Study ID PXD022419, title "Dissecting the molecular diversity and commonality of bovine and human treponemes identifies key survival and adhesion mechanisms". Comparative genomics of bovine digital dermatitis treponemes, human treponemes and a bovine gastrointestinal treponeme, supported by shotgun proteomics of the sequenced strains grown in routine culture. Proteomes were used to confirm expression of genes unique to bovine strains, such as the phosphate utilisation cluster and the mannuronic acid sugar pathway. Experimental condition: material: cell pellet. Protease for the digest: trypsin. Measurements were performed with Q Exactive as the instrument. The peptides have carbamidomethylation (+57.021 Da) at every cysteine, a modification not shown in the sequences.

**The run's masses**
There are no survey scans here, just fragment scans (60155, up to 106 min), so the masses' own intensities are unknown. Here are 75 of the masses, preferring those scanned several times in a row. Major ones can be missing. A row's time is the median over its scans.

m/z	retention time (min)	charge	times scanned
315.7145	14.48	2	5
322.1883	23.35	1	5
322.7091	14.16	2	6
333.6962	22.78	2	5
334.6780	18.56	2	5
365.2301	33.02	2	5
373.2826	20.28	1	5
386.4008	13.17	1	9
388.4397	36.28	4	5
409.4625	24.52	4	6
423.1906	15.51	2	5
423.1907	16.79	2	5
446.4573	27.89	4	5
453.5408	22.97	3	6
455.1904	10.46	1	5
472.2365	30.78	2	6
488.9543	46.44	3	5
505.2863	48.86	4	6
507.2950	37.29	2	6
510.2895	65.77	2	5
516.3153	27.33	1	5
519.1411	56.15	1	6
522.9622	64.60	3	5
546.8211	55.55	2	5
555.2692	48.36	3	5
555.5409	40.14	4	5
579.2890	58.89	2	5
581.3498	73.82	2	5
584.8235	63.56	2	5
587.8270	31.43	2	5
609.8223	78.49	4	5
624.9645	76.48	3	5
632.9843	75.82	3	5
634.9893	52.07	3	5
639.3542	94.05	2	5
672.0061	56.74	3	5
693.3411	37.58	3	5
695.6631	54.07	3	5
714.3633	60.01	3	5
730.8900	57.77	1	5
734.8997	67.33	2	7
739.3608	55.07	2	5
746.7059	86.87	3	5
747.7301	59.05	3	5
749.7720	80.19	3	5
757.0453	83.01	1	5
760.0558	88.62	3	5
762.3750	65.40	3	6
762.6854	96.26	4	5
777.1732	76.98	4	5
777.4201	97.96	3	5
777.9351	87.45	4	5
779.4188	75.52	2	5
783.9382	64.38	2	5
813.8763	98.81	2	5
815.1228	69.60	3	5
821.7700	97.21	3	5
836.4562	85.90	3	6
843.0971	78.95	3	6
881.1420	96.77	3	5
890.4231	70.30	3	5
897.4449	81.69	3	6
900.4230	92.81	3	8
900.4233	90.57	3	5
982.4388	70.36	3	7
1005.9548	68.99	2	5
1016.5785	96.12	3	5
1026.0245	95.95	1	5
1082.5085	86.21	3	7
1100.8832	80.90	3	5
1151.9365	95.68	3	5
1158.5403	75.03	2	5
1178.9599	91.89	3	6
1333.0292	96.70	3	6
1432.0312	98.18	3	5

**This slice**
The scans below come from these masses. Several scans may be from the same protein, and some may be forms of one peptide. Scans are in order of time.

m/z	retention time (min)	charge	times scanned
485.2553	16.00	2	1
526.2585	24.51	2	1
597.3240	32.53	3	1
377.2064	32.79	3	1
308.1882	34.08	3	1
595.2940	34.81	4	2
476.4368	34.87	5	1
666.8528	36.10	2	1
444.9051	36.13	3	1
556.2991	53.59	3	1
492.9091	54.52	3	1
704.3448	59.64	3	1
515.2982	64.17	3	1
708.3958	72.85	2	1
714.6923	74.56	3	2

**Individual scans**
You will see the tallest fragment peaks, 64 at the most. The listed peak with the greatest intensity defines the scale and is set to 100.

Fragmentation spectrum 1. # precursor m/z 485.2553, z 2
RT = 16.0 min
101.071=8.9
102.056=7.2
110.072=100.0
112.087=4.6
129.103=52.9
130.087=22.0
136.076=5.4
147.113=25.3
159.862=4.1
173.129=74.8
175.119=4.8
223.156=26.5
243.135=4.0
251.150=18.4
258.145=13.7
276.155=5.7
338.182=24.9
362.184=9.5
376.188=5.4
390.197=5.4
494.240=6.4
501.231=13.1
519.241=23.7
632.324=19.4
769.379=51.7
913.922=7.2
Ion assignments: [(147.113, "y1"), (276.155, "y2"), (390.197, "y3"), (519.241, "y4"), (632.324, "y5"), (769.379, "y6"), (338.182, "b3"), (129.103, "y1-H2O"), (130.087, "y1-NH3"), (258.145, "y2-H2O"), (501.231, "y4-H2O"), (376.188, "y6-H2O(2+)"), (173.129, "a2"), (223.156, "internal HI-CO"), (243.135, "internal IE"), (251.150, "internal HI"), (102.056, "Imm-E"), (110.072, "Imm-H")]
Match: TVHIENEK
Chance of being right: 99%

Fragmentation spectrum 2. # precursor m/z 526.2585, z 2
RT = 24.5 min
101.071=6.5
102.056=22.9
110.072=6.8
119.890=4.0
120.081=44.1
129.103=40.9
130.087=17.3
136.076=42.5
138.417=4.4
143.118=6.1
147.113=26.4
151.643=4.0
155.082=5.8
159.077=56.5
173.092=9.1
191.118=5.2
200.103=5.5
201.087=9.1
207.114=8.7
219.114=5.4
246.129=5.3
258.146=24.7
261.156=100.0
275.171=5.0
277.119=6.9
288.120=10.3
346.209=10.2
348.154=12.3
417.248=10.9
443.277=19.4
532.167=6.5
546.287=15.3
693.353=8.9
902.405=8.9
Ion assignments: [(147.113, "y1"), (275.171, "y2"), (346.209, "y3"), (417.248, "y4"), (546.287, "y5"), (693.353, "y6"), (159.077, "b2"), (288.120, "b3"), (129.103, "y1-H2O"), (130.087, "y1-NH3"), (258.146, "y2-NH3"), (348.154, "internal EAF"), (101.071, "Imm-Q"), (102.056, "Imm-E"), (120.081, "Imm-F")]
Match: SAEAFEAAQK
Chance of being right: 99%

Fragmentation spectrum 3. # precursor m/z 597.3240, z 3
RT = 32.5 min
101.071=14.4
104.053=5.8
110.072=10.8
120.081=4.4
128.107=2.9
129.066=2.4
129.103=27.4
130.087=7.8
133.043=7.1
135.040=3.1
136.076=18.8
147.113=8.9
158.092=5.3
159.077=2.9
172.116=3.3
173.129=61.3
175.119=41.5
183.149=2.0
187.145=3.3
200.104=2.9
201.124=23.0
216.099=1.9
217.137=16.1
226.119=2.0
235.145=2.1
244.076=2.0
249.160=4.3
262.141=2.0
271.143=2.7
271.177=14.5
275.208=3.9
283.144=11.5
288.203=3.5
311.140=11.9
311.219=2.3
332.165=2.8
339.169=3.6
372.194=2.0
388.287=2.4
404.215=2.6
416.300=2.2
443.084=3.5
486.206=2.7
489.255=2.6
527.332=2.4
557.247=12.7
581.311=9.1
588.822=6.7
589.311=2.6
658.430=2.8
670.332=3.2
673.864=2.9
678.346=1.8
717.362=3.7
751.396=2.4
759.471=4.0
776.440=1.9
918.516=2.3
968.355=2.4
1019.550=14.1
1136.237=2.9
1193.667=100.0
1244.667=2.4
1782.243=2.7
Ion assignments: [(147.113, "y1"), (275.208, "y2"), (388.287, "y3"), (658.430, "y6"), (759.471, "y7"), (1244.667, "y12"), (201.124, "b2"), (332.165, "b3"), (129.103, "y1-H2O"), (130.087, "y1-NH3"), (173.129, "a2"), (271.143, "internal AQA"), (101.071, "Imm-Q"), (104.053, "Imm-M")]
Match: TVMLTGDNAQTAQAIKK
Chance of being right: 99%

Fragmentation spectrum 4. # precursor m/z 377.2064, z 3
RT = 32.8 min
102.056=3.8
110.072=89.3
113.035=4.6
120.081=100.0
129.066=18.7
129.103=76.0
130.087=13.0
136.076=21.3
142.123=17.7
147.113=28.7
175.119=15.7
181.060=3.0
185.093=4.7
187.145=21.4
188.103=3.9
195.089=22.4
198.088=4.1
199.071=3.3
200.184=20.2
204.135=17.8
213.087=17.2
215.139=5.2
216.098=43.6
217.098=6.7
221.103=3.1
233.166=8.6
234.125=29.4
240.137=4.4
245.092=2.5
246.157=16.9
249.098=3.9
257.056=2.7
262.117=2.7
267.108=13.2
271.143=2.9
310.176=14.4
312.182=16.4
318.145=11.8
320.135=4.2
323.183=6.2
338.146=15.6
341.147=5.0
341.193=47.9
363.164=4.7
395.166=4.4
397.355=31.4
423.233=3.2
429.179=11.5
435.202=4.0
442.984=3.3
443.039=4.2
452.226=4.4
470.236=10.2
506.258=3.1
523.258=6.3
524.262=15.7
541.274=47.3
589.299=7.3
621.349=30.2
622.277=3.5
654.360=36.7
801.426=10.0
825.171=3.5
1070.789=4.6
Ion assignments: [(147.113, "y1"), (204.135, "y2"), (341.193, "y3"), (470.236, "y4"), (541.274, "y5"), (271.143, "y5(2+)"), (654.360, "y6"), (801.426, "y7"), (215.139, "b2"), (129.103, "y1-H2O"), (130.087, "y1-NH3"), (323.183, "y3-H2O"), (452.226, "y4-H2O"), (523.258, "y5-H2O"), (187.145, "a2"), (188.103, "internal TN-CO"), (195.089, "internal HG"), (198.088, "internal TN-H2O"), (216.098, "internal TN"), (234.125, "internal NF-CO"), (249.098, "internal EH-H2O"), (262.117, "internal NF"), (267.108, "internal EH"), (320.135, "internal AEH-H2O"), (338.146, "internal AEH"), (363.164, "internal TNF"), (395.166, "internal AEHG"), (102.056, "Imm-E"), (110.072, "Imm-H"), (120.081, "Imm-F")]
Match: ITNFLAEHGK
Chance of being right: 99%

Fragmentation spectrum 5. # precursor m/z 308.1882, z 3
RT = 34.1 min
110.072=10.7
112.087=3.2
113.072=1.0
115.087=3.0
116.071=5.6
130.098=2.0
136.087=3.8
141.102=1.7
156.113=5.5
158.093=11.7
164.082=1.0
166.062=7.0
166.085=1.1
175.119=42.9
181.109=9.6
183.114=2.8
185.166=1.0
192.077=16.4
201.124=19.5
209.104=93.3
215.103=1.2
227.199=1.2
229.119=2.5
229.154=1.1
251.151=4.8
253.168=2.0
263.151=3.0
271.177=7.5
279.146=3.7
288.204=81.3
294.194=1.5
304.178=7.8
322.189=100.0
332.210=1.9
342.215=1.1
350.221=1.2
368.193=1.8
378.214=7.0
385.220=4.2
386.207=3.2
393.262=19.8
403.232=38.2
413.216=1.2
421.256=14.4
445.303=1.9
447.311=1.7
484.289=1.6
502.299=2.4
Ion assignments: [(175.119, "y1"), (288.204, "y2"), (403.232, "y3"), (502.299, "y4"), (209.104, "b2"), (322.189, "b3"), (421.256, "b4"), (158.093, "y1-NH3"), (271.177, "y2-NH3"), (385.220, "y3-H2O"), (386.207, "y3-NH3"), (484.289, "y4-H2O"), (304.178, "b3-H2O"), (181.109, "a2"), (294.194, "a3"), (393.262, "a4"), (201.124, "internal DL-CO"), (215.103, "internal VD"), (229.119, "internal DL"), (251.151, "internal HL"), (350.221, "internal HLV"), (110.072, "Imm-H"), (112.087, "Imm-R-NH3")]
Match: AHLVVDLR
Chance of being right: 99%

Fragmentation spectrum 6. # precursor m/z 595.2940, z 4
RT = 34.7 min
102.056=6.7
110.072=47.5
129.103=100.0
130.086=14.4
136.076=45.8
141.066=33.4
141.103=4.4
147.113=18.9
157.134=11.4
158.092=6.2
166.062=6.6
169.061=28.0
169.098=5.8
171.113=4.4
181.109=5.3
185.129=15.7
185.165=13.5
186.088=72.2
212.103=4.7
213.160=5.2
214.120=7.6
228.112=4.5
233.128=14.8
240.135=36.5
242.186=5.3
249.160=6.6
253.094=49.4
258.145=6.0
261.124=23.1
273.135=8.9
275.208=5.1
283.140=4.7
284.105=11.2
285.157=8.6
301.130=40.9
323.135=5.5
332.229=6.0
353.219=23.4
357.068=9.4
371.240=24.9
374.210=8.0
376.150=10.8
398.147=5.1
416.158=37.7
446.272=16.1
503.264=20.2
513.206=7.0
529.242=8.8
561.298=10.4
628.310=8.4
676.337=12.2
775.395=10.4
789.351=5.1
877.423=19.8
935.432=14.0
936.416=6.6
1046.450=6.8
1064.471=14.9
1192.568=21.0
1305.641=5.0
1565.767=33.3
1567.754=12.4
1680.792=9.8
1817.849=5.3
Ion assignments: [(147.113, "y1"), (275.208, "y2"), (332.229, "y3"), (446.272, "y4"), (775.395, "y7"), (935.432, "y8"), (1064.471, "y9"), (1192.568, "y10"), (1305.641, "y11"), (1565.767, "y13"), (1680.792, "y14"), (186.088, "b2"), (285.157, "b3"), (561.298, "b5"), (1817.849, "b15"), (129.103, "y1-H2O"), (130.086, "y1-NH3"), (1046.450, "y9-H2O"), (169.061, "b2-NH3"), (158.092, "a2"), (374.210, "internal PYI"), (376.150, "internal DPY"), (416.158, "internal YHD"), (513.206, "internal YHDP"), (529.242, "internal IYHD"), (102.056, "Imm-E"), (110.072, "Imm-H"), (136.076, "Imm-Y")]
Match: ANVIYHDPYIKECVDDNGKK
Chance of being right: 99%

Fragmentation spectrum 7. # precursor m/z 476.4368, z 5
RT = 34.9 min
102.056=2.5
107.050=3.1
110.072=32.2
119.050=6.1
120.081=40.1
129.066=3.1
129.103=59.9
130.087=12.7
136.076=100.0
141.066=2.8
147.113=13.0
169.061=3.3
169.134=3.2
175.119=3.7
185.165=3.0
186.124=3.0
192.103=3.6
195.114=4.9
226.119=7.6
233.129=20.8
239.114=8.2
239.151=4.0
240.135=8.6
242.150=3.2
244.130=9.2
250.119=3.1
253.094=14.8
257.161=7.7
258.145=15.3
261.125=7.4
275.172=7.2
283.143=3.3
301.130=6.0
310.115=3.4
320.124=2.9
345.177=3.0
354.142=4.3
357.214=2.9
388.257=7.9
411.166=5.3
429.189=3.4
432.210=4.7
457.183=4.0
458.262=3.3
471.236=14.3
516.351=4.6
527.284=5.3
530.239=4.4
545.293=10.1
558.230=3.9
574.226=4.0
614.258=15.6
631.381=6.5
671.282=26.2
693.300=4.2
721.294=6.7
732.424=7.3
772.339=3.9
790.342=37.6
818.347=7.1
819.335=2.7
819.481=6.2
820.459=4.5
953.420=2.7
Ion assignments: [(147.113, "y1"), (129.103, "y1-H2O"), (130.087, "y1-NH3"), (169.061, "b2-NH3"), (257.161, "a3"), (102.056, "Imm-E"), (110.072, "Imm-H"), (136.076, "Imm-Y")]
Match: ANVIYHDPYIKECVDDNGKK
Chance of being right: 60%
Could also be: something unlisted (prob. 40%)
Likely co-fragmented peptide: VPYTHDGFYSTDKIQK/4 at m/z 475.49, with y2 275.172, y3 388.257, y4 516.351, y5 631.381, y6 732.424

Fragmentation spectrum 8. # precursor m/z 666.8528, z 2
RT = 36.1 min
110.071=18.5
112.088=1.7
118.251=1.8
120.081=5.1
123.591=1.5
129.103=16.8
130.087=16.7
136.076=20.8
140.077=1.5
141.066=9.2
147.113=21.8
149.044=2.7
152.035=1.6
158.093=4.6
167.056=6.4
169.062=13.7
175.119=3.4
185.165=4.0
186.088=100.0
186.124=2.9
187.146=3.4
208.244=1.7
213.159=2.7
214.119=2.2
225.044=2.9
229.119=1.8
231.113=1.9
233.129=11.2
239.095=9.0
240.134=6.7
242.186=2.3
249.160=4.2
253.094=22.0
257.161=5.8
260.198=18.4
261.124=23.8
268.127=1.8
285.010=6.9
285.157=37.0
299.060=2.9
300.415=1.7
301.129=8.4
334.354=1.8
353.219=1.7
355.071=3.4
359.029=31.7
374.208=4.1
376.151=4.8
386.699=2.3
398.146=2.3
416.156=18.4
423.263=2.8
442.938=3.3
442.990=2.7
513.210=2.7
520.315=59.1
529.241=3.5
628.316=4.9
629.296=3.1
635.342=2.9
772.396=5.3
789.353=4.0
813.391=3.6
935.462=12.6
Compared with scan 6, this peptide measures about 1045.46 Da lighter. Shared peaks include scan 6's b2, b3 and y1. Moved by the same mass: scan 6's y13 to 520.315 (y4 here), y14 to 635.342 (y5 here).
Ion assignments: [(147.113, "y1"), (260.198, "y2"), (423.263, "y3"), (520.315, "y4"), (635.342, "y5"), (772.396, "y6"), (386.699, "y6(2+)"), (935.462, "y7"), (186.088, "b2"), (285.157, "b3"), (813.391, "b7"), (129.103, "y1-H2O"), (130.087, "y1-NH3"), (242.186, "y2-H2O"), (169.062, "b2-NH3"), (268.127, "b3-NH3"), (158.093, "a2"), (257.161, "a3"), (185.165, "internal VI-CO"), (186.124, "internal NV-CO"), (213.159, "internal VI"), (214.119, "internal NV"), (233.129, "internal PY-CO"), (253.094, "internal HD"), (261.124, "internal PY"), (301.129, "internal YH"), (374.208, "internal PYI"), (376.151, "internal DPY"), (416.156, "internal YHD"), (513.210, "internal YHDP"), (529.241, "internal IYHD"), (110.071, "Imm-H"), (136.076, "Imm-Y")]
Match: ANVIYHDPYIK
Chance of being right: 99%

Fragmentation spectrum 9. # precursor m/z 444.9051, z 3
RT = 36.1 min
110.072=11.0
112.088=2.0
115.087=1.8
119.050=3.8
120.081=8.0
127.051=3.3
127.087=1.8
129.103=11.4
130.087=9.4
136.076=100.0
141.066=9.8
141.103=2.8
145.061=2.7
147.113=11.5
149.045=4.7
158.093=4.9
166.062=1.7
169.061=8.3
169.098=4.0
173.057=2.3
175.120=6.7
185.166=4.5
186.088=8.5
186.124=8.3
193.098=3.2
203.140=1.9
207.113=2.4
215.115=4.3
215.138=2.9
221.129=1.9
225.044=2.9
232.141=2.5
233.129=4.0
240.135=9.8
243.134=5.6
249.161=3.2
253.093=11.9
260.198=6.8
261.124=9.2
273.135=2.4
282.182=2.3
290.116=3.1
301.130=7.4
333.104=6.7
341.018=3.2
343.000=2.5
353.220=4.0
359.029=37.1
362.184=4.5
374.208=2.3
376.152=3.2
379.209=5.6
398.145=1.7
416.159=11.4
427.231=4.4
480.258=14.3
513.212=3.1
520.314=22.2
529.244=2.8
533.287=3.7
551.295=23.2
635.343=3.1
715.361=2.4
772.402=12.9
Same neutral mass as scan 8, at another charge and at about the same time. Recurring here: that scan's b2, y1, y2, y4, y5 and y6.
Ion assignments: [(147.113, "y1"), (260.198, "y2"), (520.314, "y4"), (635.343, "y5"), (772.402, "y6"), (186.088, "b2"), (129.103, "y1-H2O"), (130.087, "y1-NH3"), (169.061, "b2-NH3"), (158.093, "a2"), (233.129, "internal PY-CO"), (253.093, "internal HD"), (261.124, "internal PY"), (273.135, "internal YH-CO"), (301.130, "internal YH"), (374.208, "internal PYI"), (376.152, "internal DPY"), (416.159, "internal YHD"), (513.212, "internal YHDP"), (529.244, "internal IYHD"), (110.072, "Imm-H"), (136.076, "Imm-Y")]
Match: ANVIYHDPYIK
Chance of being right: 99%

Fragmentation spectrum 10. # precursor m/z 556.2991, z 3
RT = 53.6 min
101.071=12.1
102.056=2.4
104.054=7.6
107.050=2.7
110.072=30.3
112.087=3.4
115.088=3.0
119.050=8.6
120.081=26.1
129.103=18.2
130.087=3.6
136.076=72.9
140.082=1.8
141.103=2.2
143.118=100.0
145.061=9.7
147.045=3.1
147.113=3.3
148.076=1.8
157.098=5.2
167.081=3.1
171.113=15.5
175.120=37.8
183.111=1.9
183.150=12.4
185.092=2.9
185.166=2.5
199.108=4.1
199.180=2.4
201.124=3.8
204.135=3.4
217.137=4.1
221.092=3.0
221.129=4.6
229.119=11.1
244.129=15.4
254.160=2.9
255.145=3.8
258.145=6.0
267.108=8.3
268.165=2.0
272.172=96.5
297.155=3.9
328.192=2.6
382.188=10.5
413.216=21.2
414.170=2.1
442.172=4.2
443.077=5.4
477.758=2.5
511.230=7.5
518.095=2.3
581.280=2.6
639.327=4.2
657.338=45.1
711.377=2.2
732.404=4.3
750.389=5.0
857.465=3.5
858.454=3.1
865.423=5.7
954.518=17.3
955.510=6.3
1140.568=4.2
Ion assignments: [(147.113, "y1"), (413.216, "y3"), (657.338, "y5"), (477.758, "y8(2+)"), (1140.568, "y10"), (171.113, "b2"), (258.145, "b3"), (129.103, "y1-H2O"), (130.087, "y1-NH3"), (639.327, "y5-H2O"), (297.155, "b4-H2O"), (143.118, "a2"), (244.129, "internal SGV"), (382.188, "internal PFH"), (511.230, "internal PFHE"), (102.056, "Imm-E"), (110.072, "Imm-H"), (120.081, "Imm-F")]
Match: GISGVIDAPSLPFHEK
Chance of being right: 99%

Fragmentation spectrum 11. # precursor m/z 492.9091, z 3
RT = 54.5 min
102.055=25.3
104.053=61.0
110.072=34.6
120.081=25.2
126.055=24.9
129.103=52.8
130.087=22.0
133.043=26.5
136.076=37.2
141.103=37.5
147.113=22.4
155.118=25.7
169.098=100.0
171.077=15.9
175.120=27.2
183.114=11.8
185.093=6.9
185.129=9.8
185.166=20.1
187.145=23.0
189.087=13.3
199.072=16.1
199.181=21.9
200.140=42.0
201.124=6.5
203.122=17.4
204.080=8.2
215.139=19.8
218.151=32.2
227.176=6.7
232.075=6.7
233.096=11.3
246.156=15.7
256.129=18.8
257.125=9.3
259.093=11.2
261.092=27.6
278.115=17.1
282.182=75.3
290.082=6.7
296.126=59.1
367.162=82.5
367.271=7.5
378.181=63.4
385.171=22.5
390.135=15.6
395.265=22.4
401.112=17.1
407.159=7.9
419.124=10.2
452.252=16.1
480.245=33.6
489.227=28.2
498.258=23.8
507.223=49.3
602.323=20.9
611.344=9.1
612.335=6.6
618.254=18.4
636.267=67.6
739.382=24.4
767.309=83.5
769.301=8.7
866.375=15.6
Ion assignments: [(147.113, "y1"), (218.151, "y2"), (378.181, "y3"), (507.223, "y4"), (636.267, "y5"), (767.309, "y6"), (866.375, "y7"), (385.171, "b4"), (498.258, "b5"), (611.344, "b6"), (129.103, "y1-H2O"), (130.087, "y1-NH3"), (200.140, "y2-H2O"), (201.124, "y2-NH3"), (618.254, "y5-H2O"), (199.072, "b2-H2O"), (296.126, "b3-H2O"), (367.162, "b4-H2O"), (480.245, "b5-H2O"), (102.055, "a1"), (189.087, "a2"), (141.103, "internal PA-CO"), (169.098, "internal PA"), (185.093, "internal SP"), (185.129, "internal AL"), (199.181, "internal LL-CO"), (204.080, "internal CA-CO"), (227.176, "internal LL"), (232.075, "internal CA"), (233.096, "internal ME-CO"), (256.129, "internal SPA"), (259.093, "internal EE"), (261.092, "internal ME"), (282.182, "internal PAL"), (290.082, "internal EC"), (390.135, "internal MEE"), (395.265, "internal PALL"), (401.112, "internal EEC-H2O"), (419.124, "internal EEC"), (104.053, "Imm-M"), (133.043, "Imm-C(cam)")]
Match: ESPALLVMEECAK
Chance of being right: 99%

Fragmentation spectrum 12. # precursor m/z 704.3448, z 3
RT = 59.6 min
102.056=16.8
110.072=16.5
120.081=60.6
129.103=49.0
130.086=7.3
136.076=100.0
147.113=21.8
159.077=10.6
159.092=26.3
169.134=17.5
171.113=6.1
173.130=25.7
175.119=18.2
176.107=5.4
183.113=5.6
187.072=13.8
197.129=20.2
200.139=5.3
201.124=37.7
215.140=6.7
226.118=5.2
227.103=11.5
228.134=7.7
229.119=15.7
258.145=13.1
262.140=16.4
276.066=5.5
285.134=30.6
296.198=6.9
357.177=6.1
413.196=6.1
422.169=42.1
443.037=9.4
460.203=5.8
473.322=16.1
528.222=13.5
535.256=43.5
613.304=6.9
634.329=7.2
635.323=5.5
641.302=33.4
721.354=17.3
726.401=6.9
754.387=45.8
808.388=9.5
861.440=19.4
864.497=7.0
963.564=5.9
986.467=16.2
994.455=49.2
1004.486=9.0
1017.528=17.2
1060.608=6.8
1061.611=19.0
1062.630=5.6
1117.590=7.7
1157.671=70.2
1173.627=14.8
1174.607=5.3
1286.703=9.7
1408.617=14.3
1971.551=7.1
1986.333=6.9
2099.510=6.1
Ion assignments: [(147.113, "y1"), (262.140, "y2"), (422.169, "y3"), (535.256, "y4"), (634.329, "y5"), (721.354, "y6"), (808.388, "y7"), (994.455, "y9"), (285.134, "b2"), (413.196, "b3"), (528.222, "b4"), (641.302, "b5"), (754.387, "b6"), (1004.486, "b8"), (1117.590, "b9"), (1174.607, "b10"), (129.103, "y1-H2O"), (130.086, "y1-NH3"), (986.467, "b8-H2O"), (159.077, "internal GE-CO"), (171.113, "internal IG"), (173.130, "internal SI-CO"), (183.113, "internal SI-H2O"), (187.072, "internal GE"), (201.124, "internal SI"), (229.119, "internal DL"), (258.145, "internal SIG"), (276.066, "internal CD"), (357.177, "internal QDL"), (102.056, "Imm-E"), (110.072, "Imm-H"), (120.081, "Imm-F"), (136.076, "Imm-Y")]
Match: FHQDLLYSIGESSVLCDK
Chance of being right: 99%

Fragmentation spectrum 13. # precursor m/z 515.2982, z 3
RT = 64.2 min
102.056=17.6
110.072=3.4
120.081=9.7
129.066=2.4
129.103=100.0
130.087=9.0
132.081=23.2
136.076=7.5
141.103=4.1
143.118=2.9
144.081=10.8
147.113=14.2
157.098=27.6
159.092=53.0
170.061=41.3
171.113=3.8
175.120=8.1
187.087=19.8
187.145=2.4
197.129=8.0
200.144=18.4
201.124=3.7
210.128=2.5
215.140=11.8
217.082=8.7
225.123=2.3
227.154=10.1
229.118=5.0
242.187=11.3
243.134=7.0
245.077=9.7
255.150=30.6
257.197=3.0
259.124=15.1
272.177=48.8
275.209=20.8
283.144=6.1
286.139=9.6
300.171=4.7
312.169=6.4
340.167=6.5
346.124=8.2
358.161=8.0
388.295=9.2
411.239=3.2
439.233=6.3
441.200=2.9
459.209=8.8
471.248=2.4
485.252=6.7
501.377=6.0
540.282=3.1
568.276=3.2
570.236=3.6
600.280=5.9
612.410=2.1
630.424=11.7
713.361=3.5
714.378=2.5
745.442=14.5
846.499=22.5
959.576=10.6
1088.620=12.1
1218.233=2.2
Ion assignments: [(147.113, "y1"), (275.209, "y2"), (388.295, "y3"), (501.377, "y4"), (630.424, "y5"), (745.442, "y6"), (846.499, "y7"), (959.576, "y8"), (1088.620, "y9"), (300.171, "b2"), (129.103, "y1-H2O"), (130.087, "y1-NH3"), (257.197, "y2-H2O"), (612.410, "y5-H2O"), (272.177, "a2"), (286.139, "internal GVE"), (346.124, "internal TDE"), (358.161, "internal DEL"), (459.209, "internal ELTD"), (471.248, "internal DELL"), (102.056, "Imm-E"), (159.092, "Imm-W")]
Match: WIGVELTDELLKK
Chance of being right: 99%

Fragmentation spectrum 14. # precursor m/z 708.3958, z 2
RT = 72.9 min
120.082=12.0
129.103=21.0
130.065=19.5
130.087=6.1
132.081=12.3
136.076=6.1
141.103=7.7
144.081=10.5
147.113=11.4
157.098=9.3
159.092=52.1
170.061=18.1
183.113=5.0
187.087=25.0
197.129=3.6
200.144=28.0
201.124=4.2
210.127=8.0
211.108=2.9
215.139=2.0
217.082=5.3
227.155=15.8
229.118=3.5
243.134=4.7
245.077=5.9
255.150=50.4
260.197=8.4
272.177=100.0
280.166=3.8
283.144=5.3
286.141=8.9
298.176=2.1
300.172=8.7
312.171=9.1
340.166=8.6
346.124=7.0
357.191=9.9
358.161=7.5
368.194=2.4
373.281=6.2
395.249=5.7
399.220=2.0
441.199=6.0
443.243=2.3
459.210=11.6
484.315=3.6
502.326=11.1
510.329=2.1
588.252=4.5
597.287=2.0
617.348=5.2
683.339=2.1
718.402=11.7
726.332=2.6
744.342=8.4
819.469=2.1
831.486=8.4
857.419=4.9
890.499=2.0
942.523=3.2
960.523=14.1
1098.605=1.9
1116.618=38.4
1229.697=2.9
Against scan 13, the neutral mass is about 128.10 Da lighter. The peaks in common include scan 13's b2 and y1. Moved by the same mass: that scan's y3 to 260.197 (y2 here), y4 to 373.281 (y3 here), y5 to 502.326 (y4 here), y6 to 617.348 (y5 here), y7 to 718.402 (y6 here).
Ion assignments: [(147.113, "y1"), (260.197, "y2"), (373.281, "y3"), (502.326, "y4"), (617.348, "y5"), (718.402, "y6"), (831.486, "y7"), (960.523, "y8"), (1116.618, "y10"), (1229.697, "y11"), (300.172, "b2"), (357.191, "b3"), (129.103, "y1-H2O"), (130.087, "y1-NH3"), (484.315, "y4-H2O"), (942.523, "y8-H2O"), (1098.605, "y10-H2O"), (272.177, "a2"), (157.098, "internal GV"), (197.129, "internal LT-H2O"), (201.124, "internal VE-CO"), (211.108, "internal VE-H2O"), (215.139, "internal LT"), (217.082, "internal TD"), (229.118, "internal VE"), (243.134, "internal EL"), (245.077, "internal DE"), (286.141, "internal GVE"), (346.124, "internal TDE"), (358.161, "internal DEL"), (459.210, "internal ELTD"), (159.092, "Imm-W")]
Match: WIGVELTDELLK
Chance of being right: 99%

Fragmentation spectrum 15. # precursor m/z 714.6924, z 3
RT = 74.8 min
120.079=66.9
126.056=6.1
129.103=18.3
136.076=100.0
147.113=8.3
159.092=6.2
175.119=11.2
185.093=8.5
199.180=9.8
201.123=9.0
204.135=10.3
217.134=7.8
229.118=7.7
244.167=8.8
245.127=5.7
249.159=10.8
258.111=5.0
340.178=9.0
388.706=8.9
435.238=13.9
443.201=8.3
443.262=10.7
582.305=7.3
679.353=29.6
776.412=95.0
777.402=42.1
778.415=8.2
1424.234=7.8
Ion assignments: [(175.119, "y1"), (435.238, "y3"), (582.305, "y4"), (679.353, "y5"), (340.178, "y5(2+)"), (776.412, "y6"), (388.706, "y6(2+)"), (201.123, "internal DI-CO"), (217.134, "internal PF-CO"), (229.118, "internal DI"), (245.127, "internal PF"), (258.111, "internal QE"), (120.079, "Imm-F"), (136.076, "Imm-Y")]
Match: TQEQFDIIYIDPPFPYR
Chance of being right: 90%

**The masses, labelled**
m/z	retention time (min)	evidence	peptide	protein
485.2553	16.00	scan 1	TVHIENEK	wbpA
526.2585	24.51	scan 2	SAEAFEAAQK	P-type Cu(2+) transporter (A0AAE6M7T5)
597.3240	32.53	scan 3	TVMLTGDNAQTAQAIKK	P-type Cu(2+) transporter (A0AAE6M7T5)
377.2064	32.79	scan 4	ITNFLAEHGK	P-type Cu(2+) transporter (A0AAE6M7T5)
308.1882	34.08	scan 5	AHLVVDLR	wbpA
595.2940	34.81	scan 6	ANVIYHDPYIKECVDDNGKK	wbpA
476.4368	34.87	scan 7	ANVIYHDPYIKECVDDNGKK (uncertain)	wbpA, if the peptide is right
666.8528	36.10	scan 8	ANVIYHDPYIK	wbpA
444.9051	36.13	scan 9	ANVIYHDPYIK	wbpA
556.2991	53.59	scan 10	GISGVIDAPSLPFHEK	P-type Cu(2+) transporter (A0AAE6M7T5)
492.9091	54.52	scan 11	ESPALLVMEECAK	wbpA
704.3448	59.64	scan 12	FHQDLLYSIGESSVLCDK	rsmD
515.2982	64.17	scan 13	WIGVELTDELLKK	wbpA
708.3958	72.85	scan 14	WIGVELTDELLK	wbpA
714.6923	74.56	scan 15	TQEQFDIIYIDPPFPYR	rsmD

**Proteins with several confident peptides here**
- Scans 1, 5, 6, 8, 9, 11, 13 and 14: 7 peptides of Nucleotide sugar dehydrogenase (wbpA, A0A0B7GPC0, Treponema phagedenis). These scans cover residues 348-360, 363-395, 417-424 and 429-436 of its 440 residues. Scan 7 may belong here too.
- Scans 2, 3, 4 and 10: 4 peptides of P-type Cu(2+) transporter (FUT82_06755, A0AAE6M7T5, Treponema phagedenis). These scans cover residues 428-437, 504-529 and 600-616 of its 859 residues.
- Scans 12 and 15: 2 peptides of 16S rRNA (Guanine(966)-N(2))-methyltransferase RsmD (rsmD, A0A0B7H1B9, Treponema phagedenis). These scans cover residues 103-137 of its 177 residues.